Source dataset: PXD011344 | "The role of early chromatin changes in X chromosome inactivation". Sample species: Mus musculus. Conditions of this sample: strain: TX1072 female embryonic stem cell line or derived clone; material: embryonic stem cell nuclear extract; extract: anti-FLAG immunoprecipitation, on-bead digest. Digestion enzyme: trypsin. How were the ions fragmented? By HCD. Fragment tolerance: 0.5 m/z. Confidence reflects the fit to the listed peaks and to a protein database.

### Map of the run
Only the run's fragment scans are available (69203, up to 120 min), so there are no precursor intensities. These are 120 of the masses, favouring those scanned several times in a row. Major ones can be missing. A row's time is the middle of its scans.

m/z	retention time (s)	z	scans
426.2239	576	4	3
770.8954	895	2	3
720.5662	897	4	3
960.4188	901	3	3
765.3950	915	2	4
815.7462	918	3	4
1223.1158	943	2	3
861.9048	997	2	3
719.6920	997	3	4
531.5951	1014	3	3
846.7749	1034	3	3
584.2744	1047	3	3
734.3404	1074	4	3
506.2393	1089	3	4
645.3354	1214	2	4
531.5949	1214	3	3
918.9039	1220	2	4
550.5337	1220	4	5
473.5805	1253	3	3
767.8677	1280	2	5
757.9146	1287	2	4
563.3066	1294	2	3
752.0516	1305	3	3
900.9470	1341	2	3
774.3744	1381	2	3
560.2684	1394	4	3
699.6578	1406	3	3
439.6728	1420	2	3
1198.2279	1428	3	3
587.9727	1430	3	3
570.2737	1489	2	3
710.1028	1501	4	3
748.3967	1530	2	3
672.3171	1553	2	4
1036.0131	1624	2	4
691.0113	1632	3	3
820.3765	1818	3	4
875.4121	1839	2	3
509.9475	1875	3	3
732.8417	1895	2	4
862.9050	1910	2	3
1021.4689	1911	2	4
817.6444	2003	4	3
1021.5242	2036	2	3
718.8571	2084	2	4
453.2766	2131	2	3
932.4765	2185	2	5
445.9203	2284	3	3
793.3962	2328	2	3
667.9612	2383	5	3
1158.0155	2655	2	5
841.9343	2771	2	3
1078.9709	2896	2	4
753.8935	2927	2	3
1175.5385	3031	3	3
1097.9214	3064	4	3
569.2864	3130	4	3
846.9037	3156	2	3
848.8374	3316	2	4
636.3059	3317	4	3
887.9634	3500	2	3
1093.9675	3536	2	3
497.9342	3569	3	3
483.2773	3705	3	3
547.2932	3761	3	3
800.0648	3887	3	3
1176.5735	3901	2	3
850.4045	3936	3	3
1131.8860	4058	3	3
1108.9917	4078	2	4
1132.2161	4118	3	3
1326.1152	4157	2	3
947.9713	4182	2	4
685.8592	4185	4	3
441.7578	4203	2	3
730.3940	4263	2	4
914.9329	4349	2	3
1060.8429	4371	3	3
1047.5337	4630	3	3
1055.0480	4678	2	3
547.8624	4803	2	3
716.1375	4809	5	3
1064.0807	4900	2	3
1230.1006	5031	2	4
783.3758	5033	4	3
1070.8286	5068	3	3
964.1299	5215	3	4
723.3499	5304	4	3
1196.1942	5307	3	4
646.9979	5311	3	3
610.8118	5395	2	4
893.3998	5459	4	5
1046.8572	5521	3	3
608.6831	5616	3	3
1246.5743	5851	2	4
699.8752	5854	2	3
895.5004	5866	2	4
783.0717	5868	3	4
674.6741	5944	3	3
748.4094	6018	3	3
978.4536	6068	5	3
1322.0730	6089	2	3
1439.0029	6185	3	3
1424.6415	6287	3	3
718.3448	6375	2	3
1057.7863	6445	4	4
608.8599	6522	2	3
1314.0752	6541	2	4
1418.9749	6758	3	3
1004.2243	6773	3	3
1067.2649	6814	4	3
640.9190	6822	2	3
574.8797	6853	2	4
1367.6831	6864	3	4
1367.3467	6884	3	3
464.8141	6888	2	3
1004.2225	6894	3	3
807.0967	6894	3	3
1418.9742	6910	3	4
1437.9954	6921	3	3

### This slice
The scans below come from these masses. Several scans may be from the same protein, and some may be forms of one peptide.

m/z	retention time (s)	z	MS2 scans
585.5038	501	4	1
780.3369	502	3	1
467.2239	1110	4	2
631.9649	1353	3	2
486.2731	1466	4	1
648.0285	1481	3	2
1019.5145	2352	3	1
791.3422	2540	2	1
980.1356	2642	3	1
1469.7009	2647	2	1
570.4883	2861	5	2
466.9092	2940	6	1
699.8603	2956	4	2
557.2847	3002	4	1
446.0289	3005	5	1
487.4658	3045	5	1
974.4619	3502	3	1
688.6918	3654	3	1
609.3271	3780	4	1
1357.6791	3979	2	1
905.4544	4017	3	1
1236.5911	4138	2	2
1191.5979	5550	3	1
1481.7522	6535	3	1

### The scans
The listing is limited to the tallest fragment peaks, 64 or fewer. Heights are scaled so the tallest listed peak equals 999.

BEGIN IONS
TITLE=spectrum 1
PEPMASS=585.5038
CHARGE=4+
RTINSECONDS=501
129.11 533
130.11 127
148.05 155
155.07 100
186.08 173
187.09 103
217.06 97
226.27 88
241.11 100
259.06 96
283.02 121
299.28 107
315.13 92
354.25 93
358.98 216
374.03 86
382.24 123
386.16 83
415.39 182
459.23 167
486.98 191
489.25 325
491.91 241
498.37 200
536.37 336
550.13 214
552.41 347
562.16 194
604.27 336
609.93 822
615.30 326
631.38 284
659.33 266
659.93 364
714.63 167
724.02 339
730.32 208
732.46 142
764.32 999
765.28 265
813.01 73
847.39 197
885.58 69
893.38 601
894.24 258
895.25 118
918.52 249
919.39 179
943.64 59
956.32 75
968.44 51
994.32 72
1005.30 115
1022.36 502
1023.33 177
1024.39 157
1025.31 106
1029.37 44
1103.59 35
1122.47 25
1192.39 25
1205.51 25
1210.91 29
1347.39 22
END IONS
Matched peaks:
- 148.05: y_1+
- 186.08: b_2+
- 459.23: b_5+
- 489.25: y_5+
- 498.37: b_15+++
- 552.41: y_12++
- 562.16: b_6+
- 604.27: y_6+
- 609.93: y_13++
- 659.33: y_14++
- 724.02: y_15++
- 732.46: y_8+
- 764.32: b_8+
- 765.28: b_8+ M+1
- 847.39: y_9+
- 893.38: b_9+
- 894.24: b_9+ M+1
- 918.52: y_10+
- 919.39: y_10+ M+1
- 994.32: a_10+
- 1005.30: b_10-NH3+
- 1022.36: b_10+
- 1023.33: b_10+ M+1
- 1103.59: y_12+
Assignment: KGTGDCSDEEVDGKADGADAKAAE (near certain, 99%)
Source protein: Myosin-9 (Myh9, Q8VDD5)

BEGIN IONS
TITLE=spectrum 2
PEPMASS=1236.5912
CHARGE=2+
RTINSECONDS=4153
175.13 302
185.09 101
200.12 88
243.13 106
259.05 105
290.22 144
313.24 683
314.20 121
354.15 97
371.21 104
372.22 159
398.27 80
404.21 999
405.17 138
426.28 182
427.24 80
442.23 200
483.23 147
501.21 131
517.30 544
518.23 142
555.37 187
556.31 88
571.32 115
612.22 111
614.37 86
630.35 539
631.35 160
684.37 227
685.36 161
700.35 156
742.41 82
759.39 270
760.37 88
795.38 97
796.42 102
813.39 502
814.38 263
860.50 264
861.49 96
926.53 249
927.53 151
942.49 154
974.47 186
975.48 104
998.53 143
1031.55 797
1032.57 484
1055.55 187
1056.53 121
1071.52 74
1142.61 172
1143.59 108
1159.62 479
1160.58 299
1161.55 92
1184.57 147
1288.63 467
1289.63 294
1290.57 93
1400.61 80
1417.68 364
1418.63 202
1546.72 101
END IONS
Matched peaks:
- 175.13: y_1+
- 185.09: b_2+
- 290.22: y_2+
- 313.24: b_3+
- 398.27: a_4+
- 404.21: y_3+
- 405.17: y_3+ M+1
- 426.28: b_4+
- 517.30: y_4+
- 518.23: y_4+ M+1
- 555.37: b_5+
- 556.31: b_5+ M+1
- 630.35: y_5+
- 631.35: y_5+ M+1
- 684.37: b_6+
- 742.41: y_6-NH3+
- 759.39: y_6+
- 760.37: y_6+ M+1
- 795.38: b_7-H2O+
- 796.42: b_7-NH3+
- 813.39: b_7+
- 814.38: b_7+ M+1
- 860.50: y_7+
- 861.49: y_7+ M+1
- 926.53: b_8+
- 927.53: b_8+ M+1
- 974.47: y_8+
- 975.48: y_8+ M+1
- 1031.55: y_9+
- 1032.57: y_9+ M+1
- 1055.55: b_9+
- 1056.53: b_9+ M+1
- 1071.52: y_18-H2O++
- 1142.61: y_10-NH3+
- 1143.59: y_10-NH3+ M+1
- 1159.62: y_10+
- 1160.58: y_10+ M+1
- 1184.57: b_10+
- 1288.63: y_11+
- 1289.63: y_11+ M+1
- 1400.61: y_12-NH3+
- 1417.68: y_12+
- 1418.63: y_12+ M+1
- 1546.72: y_13+
Assignment: IAQLEEELEEEQGNTELINDR (near certain, 99%)
Source protein: Myosin-9 (Myh9, Q8VDD5)

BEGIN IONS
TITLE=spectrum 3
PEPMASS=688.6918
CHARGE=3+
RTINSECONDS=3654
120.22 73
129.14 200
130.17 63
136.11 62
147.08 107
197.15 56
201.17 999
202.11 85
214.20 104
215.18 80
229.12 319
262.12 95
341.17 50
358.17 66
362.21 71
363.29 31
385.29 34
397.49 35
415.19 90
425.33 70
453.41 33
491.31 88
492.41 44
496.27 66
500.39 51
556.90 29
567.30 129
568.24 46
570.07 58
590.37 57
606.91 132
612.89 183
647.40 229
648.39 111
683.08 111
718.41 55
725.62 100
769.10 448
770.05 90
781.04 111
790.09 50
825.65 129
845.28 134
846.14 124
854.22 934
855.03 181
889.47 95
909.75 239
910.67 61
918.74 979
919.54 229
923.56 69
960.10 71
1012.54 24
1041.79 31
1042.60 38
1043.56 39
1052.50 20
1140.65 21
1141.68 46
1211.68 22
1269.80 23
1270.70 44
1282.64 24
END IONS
Matched peaks:
- 129.14: y_1-H2O+
- 136.11: immonium Y
- 147.08: y_1+
- 201.17: a_2+
- 229.12: b_2+
- 262.12: y_2+
- 358.17: b_3+
- 415.19: b_4+
- 425.33: y_3+
- 496.27: y_4+
- 567.30: y_5+
- 568.24: y_5+ M+1
- 612.89: y_16+++
- 683.08: prec-H2O+++
- 725.62: y_12++
- 769.10: y_13++
- 825.65: y_14++
- 845.28: y_15-H2O++ or y_15-NH3++
- 854.22: y_15++
- 909.75: y_16-H2O++
- 918.74: y_16++
- 923.56: y_8+
- 1012.54: b_9+
- 1052.50: y_9+
- 1141.68: b_10+
- 1270.70: b_11+
Assignment: DLEGLSQRLEEKVAAYDK (near certain, 99%)
Source protein: Myosin-9 (Myh9, Q8VDD5)

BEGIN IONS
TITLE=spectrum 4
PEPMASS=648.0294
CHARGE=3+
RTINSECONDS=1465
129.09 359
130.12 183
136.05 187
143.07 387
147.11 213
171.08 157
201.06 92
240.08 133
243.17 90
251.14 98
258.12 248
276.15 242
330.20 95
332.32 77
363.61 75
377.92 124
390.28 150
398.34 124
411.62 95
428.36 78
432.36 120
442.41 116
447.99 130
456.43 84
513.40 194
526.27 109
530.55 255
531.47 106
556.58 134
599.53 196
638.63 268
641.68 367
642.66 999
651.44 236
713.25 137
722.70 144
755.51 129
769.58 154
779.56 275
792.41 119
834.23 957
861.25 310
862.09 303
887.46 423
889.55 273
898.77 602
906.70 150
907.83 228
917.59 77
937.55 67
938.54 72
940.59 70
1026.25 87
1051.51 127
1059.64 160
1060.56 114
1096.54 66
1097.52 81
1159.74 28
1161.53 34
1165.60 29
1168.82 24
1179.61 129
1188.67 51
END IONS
Matched peaks:
- 129.09: a_1+ or y_1-H2O+
- 147.11: y_1+
- 258.12: y_2-H2O+
- 276.15: y_2+
- 377.92: b_6++
- 398.34: b_3+
- 442.41: b_7++
- 526.27: b_4+
- 530.55: y_9++
- 556.58: b_14+++
- 599.53: b_15+++
- 651.44: y_11++
- 713.25: b_12++
- 769.58: b_13++
- 834.23: b_14++
- 889.55: y_7+
- 898.77: b_15++
- 940.59: b_8+
- 1059.64: y_9+
- 1060.56: y_9+ M+1
- 1188.67: y_10+
Assignment: RLQKDLEGLSQRLEEK (near certain, 99%)
Source protein: Myosin-9 (Myh9, Q8VDD5)

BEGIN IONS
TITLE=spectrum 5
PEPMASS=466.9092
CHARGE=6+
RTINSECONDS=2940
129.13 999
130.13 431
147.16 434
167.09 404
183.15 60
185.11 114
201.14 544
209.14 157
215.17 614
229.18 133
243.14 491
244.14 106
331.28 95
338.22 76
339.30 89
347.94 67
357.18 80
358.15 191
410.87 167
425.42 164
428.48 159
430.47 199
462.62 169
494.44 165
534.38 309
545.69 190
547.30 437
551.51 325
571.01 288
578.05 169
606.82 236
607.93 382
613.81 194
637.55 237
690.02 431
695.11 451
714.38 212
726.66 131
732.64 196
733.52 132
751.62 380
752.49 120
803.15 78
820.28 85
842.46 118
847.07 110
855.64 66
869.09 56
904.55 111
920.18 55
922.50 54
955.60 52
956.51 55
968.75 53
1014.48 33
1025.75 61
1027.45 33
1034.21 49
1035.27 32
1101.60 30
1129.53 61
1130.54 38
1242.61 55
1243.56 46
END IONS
Matched peaks:
- 129.13: y_1-H2O+
- 147.16: y_1+
- 215.17: a_2+
- 243.14: b_2+
- 331.28: y_3+
- 430.47: y_7++
- 494.44: y_8++
- 547.30: y_14+++
- 551.51: y_9++
- 571.01: y_15+++ or b_10-H2O++
- 613.81: y_16+++
- 637.55: y_11++
- 690.02: y_18+++
- 695.11: y_12++
- 732.64: y_19+++
- 751.62: y_13++
- 820.28: y_14++
- 842.46: y_7-NH3+
- 855.64: y_15++
- 920.18: y_16++
- 1034.21: y_18++
- 1101.60: y_9+
Assignment: LEMDLKDLEAHIDTANKNREEAIK (near certain, 99%)
Source protein: Myosin-9 (Myh9, Q8VDD5)

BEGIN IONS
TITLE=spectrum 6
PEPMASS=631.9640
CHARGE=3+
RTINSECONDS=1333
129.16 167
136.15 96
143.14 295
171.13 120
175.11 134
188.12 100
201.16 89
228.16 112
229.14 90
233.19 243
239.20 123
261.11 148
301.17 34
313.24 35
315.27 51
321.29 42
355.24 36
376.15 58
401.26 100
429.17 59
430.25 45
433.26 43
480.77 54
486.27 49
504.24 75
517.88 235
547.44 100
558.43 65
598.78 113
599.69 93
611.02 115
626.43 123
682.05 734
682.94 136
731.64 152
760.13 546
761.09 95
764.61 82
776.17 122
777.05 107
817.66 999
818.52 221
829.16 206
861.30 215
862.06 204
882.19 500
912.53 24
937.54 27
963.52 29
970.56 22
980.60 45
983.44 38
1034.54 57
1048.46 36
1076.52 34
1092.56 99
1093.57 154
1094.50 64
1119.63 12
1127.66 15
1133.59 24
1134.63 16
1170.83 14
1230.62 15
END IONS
Matched peaks:
- 175.11: y_1+
- 233.19: a_2+
- 261.11: b_2+
- 313.24: y_2-H2O+
- 376.15: b_3+
- 433.26: b_4+
- 480.77: y_8++
- 504.24: a_5+
- 682.05: y_12++
- 731.64: y_13++
- 760.13: y_14++
- 817.66: y_15++
- 882.19: y_16++
Assignment: MEDGVGCLETAEEAKRR (near certain, 99%)
Source protein: Myosin-9 (Myh9, Q8VDD5)

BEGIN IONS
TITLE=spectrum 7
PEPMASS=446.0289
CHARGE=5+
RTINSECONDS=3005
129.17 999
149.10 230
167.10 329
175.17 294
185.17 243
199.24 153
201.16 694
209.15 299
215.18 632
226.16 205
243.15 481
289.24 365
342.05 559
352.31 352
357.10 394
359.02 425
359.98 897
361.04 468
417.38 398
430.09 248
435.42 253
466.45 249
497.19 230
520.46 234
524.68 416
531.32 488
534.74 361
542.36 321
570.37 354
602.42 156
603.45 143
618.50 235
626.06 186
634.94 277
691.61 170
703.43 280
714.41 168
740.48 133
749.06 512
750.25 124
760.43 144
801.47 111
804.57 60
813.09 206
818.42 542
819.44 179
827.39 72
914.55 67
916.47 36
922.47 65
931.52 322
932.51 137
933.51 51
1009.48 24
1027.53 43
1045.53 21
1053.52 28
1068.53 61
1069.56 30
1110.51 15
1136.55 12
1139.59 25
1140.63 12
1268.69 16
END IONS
Compared with scan 5, the neutral mass is about 570.30 Da lighter. Shared peaks include scan 5's b_2+. Shifted by that mass, divided by the ion's charge: that scan's y_8++ to 209.15 (y_3++ here), y_9+ to 531.32 (y_4+ here), y_11++ to 352.31 (y_6++ here), y_13++ to 466.45 (y_8++ here), y_14++ to 534.74 (y_9++ here).
Matched peaks:
- 175.17: y_1+
- 209.15: y_3++
- 215.18: a_2+
- 226.16: b_2-NH3+
- 243.15: b_2+
- 289.24: y_2+
- 352.31: y_6++
- 357.10: y_9+++
- 417.38: y_3+
- 466.45: y_8++
- 531.32: y_4+
- 534.74: y_9++
- 542.36: y_14+++ or b_14+++
- 570.37: y_10++
- 602.42: y_5+
- 618.50: y_16+++
- 626.06: y_11-H2O++
- 634.94: y_11++
- 691.61: y_12++
- 703.43: y_6+
- 749.06: y_13++
- 801.47: y_7-NH3+
- 813.09: y_14++ or b_14++
- 818.42: y_7+
- 819.44: y_7+ M+1
- 827.39: b_7-H2O+
- 914.55: y_8-NH3+
- 931.52: y_8+
- 932.51: y_8+ M+1
- 1068.53: y_9+
- 1139.59: y_10+
- 1268.69: y_11+
Assignment: LEMDLKDLEAHIDTANKNR (near certain, 99%)
Source protein: Myosin-9 (Myh9, Q8VDD5)

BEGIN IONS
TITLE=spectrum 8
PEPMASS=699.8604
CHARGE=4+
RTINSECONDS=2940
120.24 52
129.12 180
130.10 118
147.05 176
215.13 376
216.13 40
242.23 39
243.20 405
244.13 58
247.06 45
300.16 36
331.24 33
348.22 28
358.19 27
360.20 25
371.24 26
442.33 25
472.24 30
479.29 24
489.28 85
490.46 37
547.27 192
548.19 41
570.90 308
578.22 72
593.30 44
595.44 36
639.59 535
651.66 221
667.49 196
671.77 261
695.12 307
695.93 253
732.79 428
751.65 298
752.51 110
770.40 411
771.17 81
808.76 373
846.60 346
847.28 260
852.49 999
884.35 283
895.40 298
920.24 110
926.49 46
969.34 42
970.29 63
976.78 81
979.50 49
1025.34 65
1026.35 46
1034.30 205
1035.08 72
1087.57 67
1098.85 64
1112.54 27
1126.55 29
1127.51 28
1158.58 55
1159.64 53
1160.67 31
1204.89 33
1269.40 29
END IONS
Same neutral mass as scan 5, in a different charge state and at about the same time. Shared peaks include that scan's y_1+, y_3+, y_12++, y_13++, y_14+++, y_16++, y_18++ and y_19+++.
Matched peaks:
- 129.12: y_1-H2O+
- 147.05: y_1+
- 215.13: a_2+
- 242.23: y_2-H2O+
- 243.20: b_2+
- 331.24: y_3+
- 442.33: y_4-H2O+
- 489.28: b_4+
- 490.46: b_4+ M+1
- 547.27: y_14+++
- 570.90: y_15+++
- 651.66: y_17+++
- 695.12: y_12++
- 732.79: y_19+++
- 751.65: y_13++
- 770.40: y_20+++
- 808.76: y_21+++
- 846.60: b_22+++ or y_15-H2O++
- 852.49: y_22+++
- 884.35: b_23+++
- 895.40: y_23+++
- 920.24: y_16++
- 976.78: y_17++
- 1034.30: y_18++
- 1087.57: b_9+
- 1158.58: b_10+
Assignment: LEMDLKDLEAHIDTANKNREEAIK (near certain, 99%)
Source protein: Myosin-9 (Myh9, Q8VDD5)

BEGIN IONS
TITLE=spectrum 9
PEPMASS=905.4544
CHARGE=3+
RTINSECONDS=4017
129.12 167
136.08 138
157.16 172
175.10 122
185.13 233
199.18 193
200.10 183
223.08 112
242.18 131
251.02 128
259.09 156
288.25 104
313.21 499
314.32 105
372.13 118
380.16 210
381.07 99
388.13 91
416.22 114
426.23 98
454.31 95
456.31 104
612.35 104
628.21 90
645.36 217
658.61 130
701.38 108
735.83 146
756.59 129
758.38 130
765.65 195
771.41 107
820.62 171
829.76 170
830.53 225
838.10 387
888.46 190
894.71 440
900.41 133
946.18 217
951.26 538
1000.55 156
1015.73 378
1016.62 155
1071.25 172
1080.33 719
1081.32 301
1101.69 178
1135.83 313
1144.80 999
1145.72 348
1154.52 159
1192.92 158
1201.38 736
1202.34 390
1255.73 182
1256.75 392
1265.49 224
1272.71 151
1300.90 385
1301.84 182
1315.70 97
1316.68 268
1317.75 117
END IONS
Matched peaks:
- 129.12: y_1-H2O+
- 157.16: a_2+ or b_3++
- 185.13: b_2+
- 242.18: y_2-H2O+
- 313.21: b_3+
- 416.22: y_3+
- 426.23: b_4+
- 645.36: y_5+
- 701.38: y_12++
- 756.59: y_13-H2O++
- 758.38: y_6+
- 765.65: y_13++
- 894.71: y_15++
- 951.26: y_16++
- 1000.55: y_8+
- 1015.73: y_17++
- 1080.33: y_18++
- 1101.69: y_9+
- 1144.80: y_19++
- 1201.38: y_20++
- 1265.49: y_21++
- 1272.71: y_11+
- 1300.90: y_22++
Assignment: IAQLEEELEEEQGNTELINDRLK via the M+1 peak (toss-up, 45%); else IAQLEEELEEEQ[Deamidated]GNTELINDRLK (toss-up, 40%)
The extra dalton could be deamidation or an isotope peak.
Source protein: Myosin-9 (Myh9, Q8VDD5)

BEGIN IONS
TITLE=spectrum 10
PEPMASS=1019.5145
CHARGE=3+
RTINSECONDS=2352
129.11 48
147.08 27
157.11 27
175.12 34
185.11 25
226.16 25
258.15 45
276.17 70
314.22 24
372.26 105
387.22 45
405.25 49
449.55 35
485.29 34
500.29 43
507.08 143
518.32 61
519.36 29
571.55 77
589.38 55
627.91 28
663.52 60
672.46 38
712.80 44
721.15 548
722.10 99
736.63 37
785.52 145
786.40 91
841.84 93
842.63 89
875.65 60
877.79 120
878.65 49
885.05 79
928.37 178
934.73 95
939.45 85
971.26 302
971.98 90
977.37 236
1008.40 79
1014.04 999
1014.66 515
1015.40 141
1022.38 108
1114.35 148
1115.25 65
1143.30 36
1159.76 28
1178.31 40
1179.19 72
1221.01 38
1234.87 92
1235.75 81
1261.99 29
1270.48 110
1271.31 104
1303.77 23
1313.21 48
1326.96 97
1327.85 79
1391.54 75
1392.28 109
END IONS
Matched peaks:
- 147.08: y_1+
- 258.15: y_2-H2O+
- 276.17: y_2+
- 405.25: y_3+
- 500.29: y_4-H2O+
- 507.08: b_8++
- 518.32: y_4+
- 519.36: y_4+ M+1
- 589.38: y_5+
- 627.91: b_10++
- 663.52: b_11++
- 721.15: b_12++ or y_21+++
- 785.52: b_13++
- 841.84: b_14++
- 877.79: b_15++
- 934.73: b_16++
- 971.26: b_27+++
- 1015.40: y_10+
- 1114.35: b_20++
- 1178.31: b_22++
- 1234.87: b_23++
- 1270.48: b_24++
- 1303.77: y_13+
- 1326.96: b_25++
Assignment: RQAQQERDELADEIANSSGKGALALEEK (near certain, 99%)
Source protein: Myosin-9 (Myh9, Q8VDD5)

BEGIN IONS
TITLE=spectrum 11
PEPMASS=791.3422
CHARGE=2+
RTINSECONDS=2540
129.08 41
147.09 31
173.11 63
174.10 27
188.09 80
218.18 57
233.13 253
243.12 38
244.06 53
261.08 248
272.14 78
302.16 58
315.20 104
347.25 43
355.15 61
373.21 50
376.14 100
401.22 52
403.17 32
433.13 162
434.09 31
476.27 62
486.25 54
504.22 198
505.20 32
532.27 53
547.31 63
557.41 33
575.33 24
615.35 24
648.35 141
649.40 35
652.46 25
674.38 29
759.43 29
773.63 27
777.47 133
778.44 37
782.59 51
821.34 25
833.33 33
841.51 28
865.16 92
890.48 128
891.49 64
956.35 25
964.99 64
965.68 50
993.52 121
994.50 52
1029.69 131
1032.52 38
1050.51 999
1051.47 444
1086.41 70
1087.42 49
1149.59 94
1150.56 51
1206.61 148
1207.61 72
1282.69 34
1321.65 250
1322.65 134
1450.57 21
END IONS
Relative to scan 6, the neutral mass is about 312.20 Da lighter. Recurring here: scan 6's b_2+, b_3+ and b_4+. Shifted by that mass, divided by the ion's charge: scan 6's y_13++ to 575.33 (y_11++ here).
Matched peaks:
- 129.08: y_1-H2O+
- 147.09: y_1+
- 218.18: y_2+
- 233.13: a_2+
- 243.12: b_2-H2O+
- 244.06: b_2-NH3+
- 261.08: b_2+
- 347.25: y_3+
- 376.14: b_3+
- 433.13: b_4+
- 434.09: b_4+ M+1
- 476.27: y_4+
- 504.22: a_5+
- 532.27: b_5+
- 547.31: y_5+
- 575.33: y_11++
- 648.35: y_6+
- 649.40: y_6+ M+1
- 674.38: b_7-H2O+
- 759.43: y_7-H2O+
- 777.47: y_7+
- 778.44: y_7+ M+1
- 890.48: y_8+
- 891.49: y_8+ M+1
- 993.52: y_9+
- 994.50: y_9+ M+1
- 1032.52: y_10-H2O+
- 1050.51: y_10+
- 1051.47: y_10+ M+1
- 1149.59: y_11+
- 1150.56: y_11+ M+1
- 1206.61: y_12+
- 1321.65: y_13+
- 1322.65: y_13+ M+1
- 1450.57: y_14+
Assignment: MEDGVGCLETAEEAK (near certain, 99%)
Source protein: Myosin-9 (Myh9, Q8VDD5)

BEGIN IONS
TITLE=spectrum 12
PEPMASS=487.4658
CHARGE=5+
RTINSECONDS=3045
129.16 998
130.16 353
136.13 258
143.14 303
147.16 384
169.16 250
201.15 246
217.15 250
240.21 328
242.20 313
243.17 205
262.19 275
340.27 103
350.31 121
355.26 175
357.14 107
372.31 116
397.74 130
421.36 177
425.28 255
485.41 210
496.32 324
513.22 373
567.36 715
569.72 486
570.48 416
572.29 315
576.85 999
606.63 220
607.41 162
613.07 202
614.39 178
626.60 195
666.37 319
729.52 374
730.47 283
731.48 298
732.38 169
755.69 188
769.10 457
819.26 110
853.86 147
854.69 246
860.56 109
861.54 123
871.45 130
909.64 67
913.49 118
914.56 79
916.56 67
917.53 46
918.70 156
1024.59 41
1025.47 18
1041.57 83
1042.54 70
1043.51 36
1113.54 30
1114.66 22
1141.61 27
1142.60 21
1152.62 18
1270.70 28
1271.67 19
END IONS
Compared with scan 3, the neutral mass is about 369.24 Da heavier. Recurring here: scan 3's y_2+, y_3+, y_4+, y_5+, y_13++, y_15++, y_16++ and y_16+++.
Matched peaks:
- 129.16: y_1-H2O+
- 136.13: immonium Y
- 147.16: y_1+
- 242.20: b_2+
- 262.19: y_2+
- 397.74: y_7++
- 425.28: y_3+
- 485.41: b_4+
- 496.32: y_4+
- 513.22: y_13+++
- 567.36: y_5+
- 569.72: y_15+++
- 613.07: y_16+++
- 666.37: y_6+
- 731.48: y_19+++
- 769.10: y_13++
- 853.86: y_15++
- 909.64: y_16-H2O++
- 918.70: y_16++
Assignment: LQKDLEGLSQRLEEKVAAYDK (near certain, 99%)
Source protein: Myosin-9 (Myh9, Q8VDD5)

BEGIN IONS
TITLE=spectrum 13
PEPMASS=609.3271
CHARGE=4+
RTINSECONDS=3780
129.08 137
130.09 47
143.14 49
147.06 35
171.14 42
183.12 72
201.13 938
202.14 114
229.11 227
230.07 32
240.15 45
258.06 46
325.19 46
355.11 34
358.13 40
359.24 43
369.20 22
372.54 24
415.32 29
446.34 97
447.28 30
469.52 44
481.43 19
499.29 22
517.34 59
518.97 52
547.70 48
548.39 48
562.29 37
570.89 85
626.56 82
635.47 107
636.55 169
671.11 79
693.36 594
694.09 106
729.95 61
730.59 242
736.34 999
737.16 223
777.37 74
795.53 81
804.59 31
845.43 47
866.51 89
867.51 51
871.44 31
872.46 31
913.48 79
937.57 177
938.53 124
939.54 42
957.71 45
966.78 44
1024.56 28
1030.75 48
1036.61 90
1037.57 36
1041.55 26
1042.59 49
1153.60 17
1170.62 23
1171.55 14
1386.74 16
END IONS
Against scan 3, the neutral mass is about 370.23 Da heavier. The peaks in common include scan 3's b_2+, b_3+, b_4+ and y_1+. Moved by the same mass, divided by the ion's charge: scan 3's y_3+ to 795.53 (y_6+ here), y_4+ to 866.51 (y_7+ here), y_5+ to 937.57 (y_8+ here), y_16+++ to 736.34 (y_19+++ here).
Matched peaks:
- 129.08: y_1-H2O+
- 147.06: y_1+
- 201.13: a_2+
- 229.11: b_2+
- 358.13: b_3+
- 415.32: b_4+
- 517.34: y_4+
- 518.97: y_9++
- 562.29: b_10-H2O++
- 693.36: y_18+++
- 736.34: y_19+++
- 777.37: y_6-H2O+
- 795.53: y_6+
- 866.51: y_7+
- 867.51: y_7+ M+1
- 937.57: y_8+
- 938.53: y_8+ M+1
- 1036.61: y_9+
- 1037.57: y_9+ M+1
Assignment: DLEGLSQRLEEKVAAYDKLEK (near certain, 99%)
Source protein: Myosin-9 (Myh9, Q8VDD5)

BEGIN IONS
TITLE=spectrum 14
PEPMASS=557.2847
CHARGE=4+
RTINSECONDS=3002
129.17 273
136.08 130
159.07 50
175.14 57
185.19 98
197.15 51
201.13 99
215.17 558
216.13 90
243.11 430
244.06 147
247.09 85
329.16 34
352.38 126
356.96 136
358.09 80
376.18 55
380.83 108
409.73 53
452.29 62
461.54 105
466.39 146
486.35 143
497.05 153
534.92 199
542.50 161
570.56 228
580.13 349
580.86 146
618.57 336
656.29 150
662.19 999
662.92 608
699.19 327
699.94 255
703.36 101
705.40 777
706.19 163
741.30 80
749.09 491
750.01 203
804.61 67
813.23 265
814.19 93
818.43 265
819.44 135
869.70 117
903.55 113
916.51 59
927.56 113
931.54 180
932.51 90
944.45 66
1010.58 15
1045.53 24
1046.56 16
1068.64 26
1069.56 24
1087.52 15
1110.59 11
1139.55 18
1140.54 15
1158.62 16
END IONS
The same neutral mass as scan 7, at another charge and at about the same time. Recurring here: that scan's y_8+, y_8++, y_9+, y_9++, y_10+, y_10++, y_13++ and y_16+++.
Matched peaks:
- 175.14: y_1+
- 215.17: a_2+
- 243.11: b_2+
- 352.38: y_6++
- 380.83: y_10+++
- 409.73: y_7++
- 461.54: y_12+++
- 466.39: y_8++
- 534.92: y_9++
- 542.50: y_14+++ or b_14+++
- 570.56: y_10++
- 580.13: b_10++ or y_15+++
- 618.57: y_16+++
- 662.19: y_17+++
- 703.36: y_6+
- 749.09: y_13++
- 813.23: y_14++ or b_14++
- 818.43: y_7+
- 819.44: y_7+ M+1
- 869.70: y_15++
- 931.54: y_8+
- 932.51: y_8+ M+1
- 1068.64: y_9+
- 1087.52: b_9+
- 1139.55: y_10+
- 1158.62: b_10+
Assignment: LEMDLKDLEAHIDTANKNR (near certain, 99%)
Source protein: Myosin-9 (Myh9, Q8VDD5)

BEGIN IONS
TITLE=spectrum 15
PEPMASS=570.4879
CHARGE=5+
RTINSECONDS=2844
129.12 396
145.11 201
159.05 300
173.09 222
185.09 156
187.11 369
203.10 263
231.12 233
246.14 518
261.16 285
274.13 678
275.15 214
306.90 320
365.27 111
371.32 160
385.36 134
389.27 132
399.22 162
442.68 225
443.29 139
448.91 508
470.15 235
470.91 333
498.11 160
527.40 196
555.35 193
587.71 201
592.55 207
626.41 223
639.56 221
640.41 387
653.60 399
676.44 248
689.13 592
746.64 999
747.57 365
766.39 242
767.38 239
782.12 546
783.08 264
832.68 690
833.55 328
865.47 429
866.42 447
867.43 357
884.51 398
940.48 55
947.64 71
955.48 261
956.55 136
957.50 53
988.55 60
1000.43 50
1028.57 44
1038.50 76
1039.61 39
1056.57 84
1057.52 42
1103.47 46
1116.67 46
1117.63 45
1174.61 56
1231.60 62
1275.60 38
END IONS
Matched peaks:
- 129.12: y_1-H2O+
- 261.16: y_2+
- 371.32: y_3-H2O+
- 385.36: b_6++
- 389.27: y_3+
- 442.68: b_7++
- 498.11: y_13+++
- 527.40: b_4+
- 555.35: y_15+++
- 640.41: b_5+
- 653.60: y_11++
- 676.44: y_6+
- 689.13: y_12++
- 746.64: y_13++
- 782.12: y_14++
- 832.68: y_15++
- 866.42: b_7-H2O+
- 884.51: b_7+
- 947.64: y_17++
- 955.48: b_8+
- 956.55: b_8+ M+1
- 1038.50: b_9-H2O+
- 1056.57: b_9+
- 1057.52: b_9+ M+1
Assignment: LQRELEDATETADAMNREVSSLKNK (near certain, 99%)
Source protein: Myosin-9 (Myh9, Q8VDD5)

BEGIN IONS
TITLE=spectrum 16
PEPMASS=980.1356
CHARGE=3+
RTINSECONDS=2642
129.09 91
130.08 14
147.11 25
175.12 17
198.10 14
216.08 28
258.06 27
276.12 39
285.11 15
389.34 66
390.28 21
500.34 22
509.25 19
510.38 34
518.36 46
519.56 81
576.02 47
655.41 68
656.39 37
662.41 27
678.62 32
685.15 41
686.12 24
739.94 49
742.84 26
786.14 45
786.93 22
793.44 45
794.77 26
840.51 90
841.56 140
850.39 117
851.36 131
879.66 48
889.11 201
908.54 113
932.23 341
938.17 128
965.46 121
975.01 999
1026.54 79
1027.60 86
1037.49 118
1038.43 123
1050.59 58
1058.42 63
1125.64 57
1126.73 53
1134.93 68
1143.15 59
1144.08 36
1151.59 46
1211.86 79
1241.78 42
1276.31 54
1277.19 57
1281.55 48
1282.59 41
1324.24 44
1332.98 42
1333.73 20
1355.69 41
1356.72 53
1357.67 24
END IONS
Matched peaks:
- 129.09: y_1-H2O+
- 147.11: y_1+
- 389.34: y_3+
- 390.28: y_3+ M+1
- 500.34: y_4-H2O+
- 518.36: y_4+
- 519.56: b_8++
- 655.41: y_5+
- 656.39: y_5+ M+1
- 662.41: b_5+
- 678.62: y_12++
- 786.14: y_14++
- 793.44: b_6+
- 841.56: y_7+
- 1026.54: y_9+
- 1037.49: b_8+
- 1125.64: y_10+
- 1281.55: b_10+
- 1282.59: b_10+ M+1
- 1355.69: y_12+
Assignment: QFRTEMEDLMSSKDDVGKSVHELEK (near certain, 99%)
Source protein: Myosin-9 (Myh9, Q8VDD5)

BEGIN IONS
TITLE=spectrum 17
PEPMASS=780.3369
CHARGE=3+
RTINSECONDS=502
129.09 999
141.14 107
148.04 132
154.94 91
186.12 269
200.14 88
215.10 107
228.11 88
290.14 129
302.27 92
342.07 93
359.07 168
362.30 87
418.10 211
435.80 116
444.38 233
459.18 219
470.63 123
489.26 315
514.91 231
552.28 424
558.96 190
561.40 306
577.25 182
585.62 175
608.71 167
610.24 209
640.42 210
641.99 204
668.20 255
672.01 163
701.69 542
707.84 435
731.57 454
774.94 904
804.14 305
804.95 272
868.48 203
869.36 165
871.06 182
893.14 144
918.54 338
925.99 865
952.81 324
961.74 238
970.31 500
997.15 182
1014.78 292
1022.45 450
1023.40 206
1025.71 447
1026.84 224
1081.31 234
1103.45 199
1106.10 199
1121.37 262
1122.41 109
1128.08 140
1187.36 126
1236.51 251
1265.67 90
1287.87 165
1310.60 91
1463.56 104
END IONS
Same neutral mass as scan 1, at another charge and at about the same time. Recurring here: that scan's b_2+, b_5+, b_10+, y_1+, y_5+, y_10+ and y_12++.
Matched peaks:
- 148.04: y_1+
- 186.12: b_2+
- 290.14: y_3+
- 418.10: y_4+
- 459.18: b_5+
- 489.26: y_5+
- 552.28: y_12++
- 561.40: b_11++
- 707.84: b_22+++
- 731.57: b_23+++
- 804.14: b_16++
- 868.48: b_18++
- 918.54: y_10+
- 925.99: b_19++
- 961.74: b_20++
- 1022.45: b_10+
- 1023.40: b_10+ M+1
- 1025.71: b_21++
- 1103.45: b_11-H2O+ or y_12+
- 1106.10: y_23++
- 1121.37: b_11+
- 1122.41: b_11+ M+1
- 1236.51: b_12+
Assignment: KGTGDCSDEEVDGKADGADAKAAE (near certain, 99%)
Source protein: Myosin-9 (Myh9, Q8VDD5)

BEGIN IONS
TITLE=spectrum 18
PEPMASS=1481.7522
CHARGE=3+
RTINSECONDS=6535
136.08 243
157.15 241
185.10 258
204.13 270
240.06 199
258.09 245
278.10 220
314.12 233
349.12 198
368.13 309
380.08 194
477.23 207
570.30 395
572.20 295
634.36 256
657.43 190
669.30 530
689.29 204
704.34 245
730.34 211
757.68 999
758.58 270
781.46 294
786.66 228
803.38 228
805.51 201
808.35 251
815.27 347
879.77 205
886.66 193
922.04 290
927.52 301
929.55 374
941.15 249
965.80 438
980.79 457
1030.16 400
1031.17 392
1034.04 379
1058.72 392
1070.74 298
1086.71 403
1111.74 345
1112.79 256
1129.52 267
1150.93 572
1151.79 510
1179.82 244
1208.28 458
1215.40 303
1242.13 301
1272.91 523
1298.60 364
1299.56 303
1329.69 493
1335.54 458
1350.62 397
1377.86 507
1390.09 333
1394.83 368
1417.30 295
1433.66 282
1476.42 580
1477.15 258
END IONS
Matched peaks:
- 157.15: a_2+
- 185.10: b_2+
- 278.10: y_2+
- 314.12: b_3+
- 349.12: y_3+
- 477.23: y_4+
- 570.30: b_5+
- 572.20: y_5-H2O+
- 669.30: b_6+
- 704.34: y_6+
- 757.68: y_13++
- 781.46: b_7-NH3+
- 803.38: y_7+
- 879.77: y_15++
- 886.66: y_23+++
- 927.52: b_8+
- 929.55: y_24+++
- 965.80: y_17++
- 1058.72: b_9+
- 1129.52: y_29+++
- 1150.93: y_20++
- 1208.28: y_21++
- 1272.91: y_22++
- 1329.69: y_23++
Assignment: ALEQQVEEMKTQLEELEDELQATEDAKLRLEVNLQAMK (near certain, 99%)
Source protein: Myosin-9 (Myh9, Q8VDD5)

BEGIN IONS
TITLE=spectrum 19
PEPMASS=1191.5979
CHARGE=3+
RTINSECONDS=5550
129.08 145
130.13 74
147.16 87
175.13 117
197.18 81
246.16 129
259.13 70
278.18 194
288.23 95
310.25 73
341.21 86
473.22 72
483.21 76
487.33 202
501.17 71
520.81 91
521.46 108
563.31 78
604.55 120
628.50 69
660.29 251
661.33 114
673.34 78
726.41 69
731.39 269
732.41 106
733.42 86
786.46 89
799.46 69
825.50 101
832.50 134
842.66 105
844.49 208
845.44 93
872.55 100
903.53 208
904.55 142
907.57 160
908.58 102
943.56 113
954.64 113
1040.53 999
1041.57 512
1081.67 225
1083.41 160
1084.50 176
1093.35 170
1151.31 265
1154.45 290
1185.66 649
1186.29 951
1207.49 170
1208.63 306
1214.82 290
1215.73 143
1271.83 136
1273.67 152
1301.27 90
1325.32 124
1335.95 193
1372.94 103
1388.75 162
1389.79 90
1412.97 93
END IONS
Matched peaks:
- 129.08: a_1+
- 175.13: y_1+
- 288.23: y_2+
- 341.21: b_3+
- 487.33: y_4+
- 726.41: b_6+
- 731.39: y_6+
- 732.41: y_6+ M+1
- 786.46: b_13++
- 825.50: b_7+
- 832.50: y_7+
- 903.53: y_8+
- 904.55: y_8+ M+1
- 907.57: b_15++
- 954.64: b_8+
- 1083.41: b_9+
- 1084.50: b_18-NH3++ or b_18-H2O++
- 1093.35: b_18++
- 1185.66: prec-H2O+++
- 1271.83: b_21++
- 1273.67: y_11+
- 1301.27: y_22-H2O++
- 1335.95: b_22++
- 1388.75: y_12+
- 1389.79: y_12+ M+1
Assignment: RALEQQVEEMKTQLEELEDELQATEDAKLR (near certain, 99%)
Source protein: Myosin-9 (Myh9, Q8VDD5)

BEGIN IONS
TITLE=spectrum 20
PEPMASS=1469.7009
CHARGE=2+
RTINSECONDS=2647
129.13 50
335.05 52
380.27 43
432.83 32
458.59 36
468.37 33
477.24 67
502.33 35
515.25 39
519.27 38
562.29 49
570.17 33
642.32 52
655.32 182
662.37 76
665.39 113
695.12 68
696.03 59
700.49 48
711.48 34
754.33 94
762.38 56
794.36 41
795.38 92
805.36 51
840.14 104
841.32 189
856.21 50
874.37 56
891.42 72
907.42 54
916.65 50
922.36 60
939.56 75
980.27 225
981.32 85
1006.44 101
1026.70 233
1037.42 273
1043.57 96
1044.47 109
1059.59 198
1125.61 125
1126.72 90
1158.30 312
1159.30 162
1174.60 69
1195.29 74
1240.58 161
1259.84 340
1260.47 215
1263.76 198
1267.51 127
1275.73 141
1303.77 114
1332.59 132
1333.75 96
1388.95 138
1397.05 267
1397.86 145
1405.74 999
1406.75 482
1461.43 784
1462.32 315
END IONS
The same neutral mass as scan 16, at another charge and at about the same time. Recurring here: scan 16's b_5+, b_8+, y_5+, y_7+, y_9+ and y_10+.
Matched peaks:
- 129.13: y_1-H2O+
- 515.25: b_4-H2O+
- 655.32: y_5+
- 662.37: b_5+
- 754.33: y_6+
- 841.32: y_7+
- 907.42: b_15++
- 922.36: b_7+
- 1026.70: y_9+
- 1037.42: b_8+
- 1125.61: y_10+
- 1126.72: y_10+ M+1
- 1240.58: y_11+
- 1275.73: b_22++
- 1332.59: y_23++ or b_23++
- 1405.74: y_24++
Assignment: QFRTEMEDLMSSKDDVGKSVHELEK (near certain, 99%)
Source protein: Myosin-9 (Myh9, Q8VDD5)

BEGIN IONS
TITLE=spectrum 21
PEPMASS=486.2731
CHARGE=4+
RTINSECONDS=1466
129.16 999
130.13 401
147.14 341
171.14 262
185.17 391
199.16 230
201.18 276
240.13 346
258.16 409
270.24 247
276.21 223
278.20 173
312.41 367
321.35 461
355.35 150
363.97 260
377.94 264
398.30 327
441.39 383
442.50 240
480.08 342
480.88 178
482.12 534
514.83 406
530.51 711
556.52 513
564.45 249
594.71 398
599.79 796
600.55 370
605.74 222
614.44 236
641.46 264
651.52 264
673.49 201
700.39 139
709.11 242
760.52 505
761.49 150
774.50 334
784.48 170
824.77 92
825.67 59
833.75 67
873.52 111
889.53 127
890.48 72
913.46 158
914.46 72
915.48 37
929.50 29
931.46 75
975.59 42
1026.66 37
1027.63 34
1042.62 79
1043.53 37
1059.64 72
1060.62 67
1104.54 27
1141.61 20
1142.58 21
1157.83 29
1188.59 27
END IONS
Same neutral mass as scan 4, in a different charge state and at about the same time. The peaks in common include that scan's b_15+++, y_1+, y_2+, y_7+, y_9+, y_9++, y_10+ and y_11++.
Matched peaks:
- 129.16: a_1+ or y_1-H2O+
- 147.14: y_1+
- 270.24: b_2+
- 276.21: y_2+
- 321.35: b_5++
- 377.94: b_6++
- 398.30: b_3+
- 482.12: prec-H2O++++
- 530.51: y_9++
- 556.52: b_14+++
- 594.71: y_10++
- 599.79: b_15+++
- 641.46: b_5+
- 651.52: y_11++
- 709.11: y_12++
- 760.52: b_13-H2O++
- 784.48: y_6-H2O+
- 889.53: y_7+
- 890.48: y_7+ M+1
- 1042.62: y_9-NH3+
- 1043.53: y_9-NH3+ M+1
- 1059.64: y_9+
- 1188.59: y_10+
Assignment: RLQKDLEGLSQRLEEK (near certain, 99%)
Source protein: Myosin-9 (Myh9, Q8VDD5)

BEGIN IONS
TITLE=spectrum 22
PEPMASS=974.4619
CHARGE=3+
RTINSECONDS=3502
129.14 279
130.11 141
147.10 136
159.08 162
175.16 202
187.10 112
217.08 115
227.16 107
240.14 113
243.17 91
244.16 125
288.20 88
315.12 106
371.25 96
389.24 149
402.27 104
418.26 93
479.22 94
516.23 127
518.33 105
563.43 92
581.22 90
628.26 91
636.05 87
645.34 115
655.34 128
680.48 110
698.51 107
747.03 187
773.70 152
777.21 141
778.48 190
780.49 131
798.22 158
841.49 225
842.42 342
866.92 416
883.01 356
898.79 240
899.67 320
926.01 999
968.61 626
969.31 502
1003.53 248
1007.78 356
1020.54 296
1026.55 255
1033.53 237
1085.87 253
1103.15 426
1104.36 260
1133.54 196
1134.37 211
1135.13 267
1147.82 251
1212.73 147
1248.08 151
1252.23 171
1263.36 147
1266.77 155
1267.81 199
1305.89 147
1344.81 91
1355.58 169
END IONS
Against scan 16, the neutral mass is about 17.02 Da lighter. Shared peaks include scan 16's y_1+, y_3+, y_4+, y_5+, y_7+, y_9+ and y_12+. Moved by the same mass: scan 16's b_5+ to 645.34, b_8+ to 1020.54.
Matched peaks:
- 129.14: y_1-H2O+
- 147.10: y_1+
- 371.25: y_3-H2O+
- 389.24: y_3+
- 516.23: b_4+
- 518.33: y_4+
- 563.43: y_10++
- 645.34: b_5+
- 655.34: y_5+
- 841.49: y_7+
- 883.01: b_23+++
- 898.79: b_15++
- 926.01: b_24+++
- 968.61: prec-H2O+++
- 1020.54: b_8+
- 1026.55: y_9+
- 1133.54: b_9+
- 1134.37: b_20++
- 1355.58: y_12+
Assignment: [Gln->pyro-Glu]-QFRTEMEDLMSSKDDVGKSVHELEK (near certain, 99%)
Source protein: Myosin-9 (Myh9, Q8VDD5)

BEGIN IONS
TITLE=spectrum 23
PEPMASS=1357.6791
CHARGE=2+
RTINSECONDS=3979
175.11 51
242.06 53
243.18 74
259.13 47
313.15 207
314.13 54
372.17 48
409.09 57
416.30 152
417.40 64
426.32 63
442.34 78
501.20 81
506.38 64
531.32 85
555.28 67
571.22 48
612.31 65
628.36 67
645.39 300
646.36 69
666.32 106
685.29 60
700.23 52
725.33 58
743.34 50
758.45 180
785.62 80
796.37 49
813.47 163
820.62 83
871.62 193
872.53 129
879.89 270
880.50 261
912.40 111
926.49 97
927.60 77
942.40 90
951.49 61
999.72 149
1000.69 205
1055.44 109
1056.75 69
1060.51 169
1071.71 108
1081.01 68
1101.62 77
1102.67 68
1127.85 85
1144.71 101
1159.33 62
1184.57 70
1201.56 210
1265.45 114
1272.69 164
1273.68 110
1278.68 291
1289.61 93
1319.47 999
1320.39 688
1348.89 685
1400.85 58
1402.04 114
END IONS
Matched peaks:
- 243.18: y_2-NH3+
- 313.15: b_3+
- 416.30: y_3+
- 426.32: b_4+
- 531.32: y_4+
- 555.28: b_5+
- 628.36: y_5-NH3+
- 645.39: y_5+
- 646.36: y_5+ M+1
- 666.32: b_6-H2O+
- 758.45: y_6+
- 796.37: b_7-NH3+
- 813.47: b_7+
- 871.62: y_7+
- 872.53: y_7+ M+1
- 926.49: b_8+
- 1000.69: y_8+
- 1055.44: b_9+
- 1101.62: y_9+
- 1102.67: y_9+ M+1
- 1144.71: y_19++
- 1184.57: b_10+
- 1201.56: y_20++
- 1265.45: y_21++
- 1272.69: y_11+
- 1273.68: y_11+ M+1
- 1400.85: y_12+
Assignment: IAQLEEELEEEQGNTELINDRLK via the M+1 peak (likely, 75%); else IAQLEEELEEEQ[Deamidated]GNTELINDRLK (long shot, 10%)
The extra dalton could be deamidation or an isotope peak.
Source protein: Myosin-9 (Myh9, Q8VDD5)

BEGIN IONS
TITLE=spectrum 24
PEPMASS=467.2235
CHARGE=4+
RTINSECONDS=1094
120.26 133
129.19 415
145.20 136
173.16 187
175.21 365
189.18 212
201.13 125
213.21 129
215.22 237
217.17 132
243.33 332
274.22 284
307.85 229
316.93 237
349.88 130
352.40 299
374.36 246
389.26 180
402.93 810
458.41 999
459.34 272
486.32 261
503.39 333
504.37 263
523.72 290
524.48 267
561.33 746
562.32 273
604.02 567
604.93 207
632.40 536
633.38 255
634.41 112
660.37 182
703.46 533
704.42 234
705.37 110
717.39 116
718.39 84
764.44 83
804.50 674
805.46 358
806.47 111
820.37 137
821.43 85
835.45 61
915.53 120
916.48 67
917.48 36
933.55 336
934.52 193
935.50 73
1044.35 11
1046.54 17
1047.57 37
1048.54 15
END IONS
Matched peaks:
- 175.21: y_1+
- 316.93: y_5++
- 349.88: y_9+++
- 352.40: y_6++
- 374.36: y_3+
- 389.26: b_3+
- 402.93: y_7++ or y_11+++
- 458.41: b_9-H2O++ or y_8-H2O++
- 486.32: b_4-H2O+ or y_4-NH3+
- 503.39: y_4+
- 561.33: b_5+
- 562.32: b_5+ M+1
- 604.02: y_11++
- 632.40: y_5+
- 633.38: y_5+ M+1
- 660.37: b_6+
- 703.46: y_6+
- 704.42: y_6+ M+1
- 717.39: b_7+
- 804.50: y_7+
- 805.46: y_7+ M+1
- 820.37: b_8+
- 821.43: b_8+ M+1
- 915.53: b_9-H2O+ or y_8-H2O+
- 933.55: y_8+ or b_9+
- 1046.54: y_9+
Assignment: KMEDGVGCLETAEEAKR (near certain, 99%)
Source protein: Myosin-9 (Myh9, Q8VDD5)

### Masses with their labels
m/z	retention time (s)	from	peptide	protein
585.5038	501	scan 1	KGTGDCSDEEVDGKADGADAKAAE	Myh9
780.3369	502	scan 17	KGTGDCSDEEVDGKADGADAKAAE	Myh9
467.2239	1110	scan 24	KMEDGVGCLETAEEAKR	Myh9
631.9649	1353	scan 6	MEDGVGCLETAEEAKRR	Myh9
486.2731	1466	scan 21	RLQKDLEGLSQRLEEK	Myh9
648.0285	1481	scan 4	RLQKDLEGLSQRLEEK	Myh9
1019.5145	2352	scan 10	RQAQQERDELADEIANSSGKGALALEEK	Myh9
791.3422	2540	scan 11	MEDGVGCLETAEEAK	Myh9
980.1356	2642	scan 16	QFRTEMEDLMSSKDDVGKSVHELEK	Myh9
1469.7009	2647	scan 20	QFRTEMEDLMSSKDDVGKSVHELEK	Myh9
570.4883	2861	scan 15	LQRELEDATETADAMNREVSSLKNK	Myh9
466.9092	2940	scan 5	LEMDLKDLEAHIDTANKNREEAIK	Myh9
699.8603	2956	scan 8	LEMDLKDLEAHIDTANKNREEAIK	Myh9
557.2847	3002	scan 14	LEMDLKDLEAHIDTANKNR	Myh9
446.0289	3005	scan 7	LEMDLKDLEAHIDTANKNR	Myh9
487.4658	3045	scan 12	LQKDLEGLSQRLEEKVAAYDK	Myh9
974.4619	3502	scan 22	[Gln->pyro-Glu]-QFRTEMEDLMSSKDDVGKSVHELEK	Myh9
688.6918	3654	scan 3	DLEGLSQRLEEKVAAYDK	Myh9
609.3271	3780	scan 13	DLEGLSQRLEEKVAAYDKLEK	Myh9
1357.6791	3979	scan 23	IAQLEEELEEEQGNTELINDRLK via the M+1 peak (uncertain)	Myh9
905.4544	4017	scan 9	IAQLEEELEEEQGNTELINDRLK via the M+1 peak (uncertain)	Myh9
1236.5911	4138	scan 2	IAQLEEELEEEQGNTELINDR	Myh9
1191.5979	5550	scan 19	RALEQQVEEMKTQLEELEDELQATEDAKLR	Myh9
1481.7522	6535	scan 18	ALEQQVEEMKTQLEELEDELQATEDAKLRLEVNLQAMK	Myh9

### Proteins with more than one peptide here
- Scans 1, 2, 3, 4, 5, 6, 7, 8, 9, 10, 11, 12, 13, 14, 15, 16, 17, 18, 19, 20, 21, 22, 23 and 24: 17 peptides of Myosin-9 (Myh9, Q8VDD5). These scans cover residues 1372-1413, 1501-1525, 1528-1566, 1615-1638, 1697-1724, 1731-1753, 1896-1920 and 1937-1960 of its 1960 residues.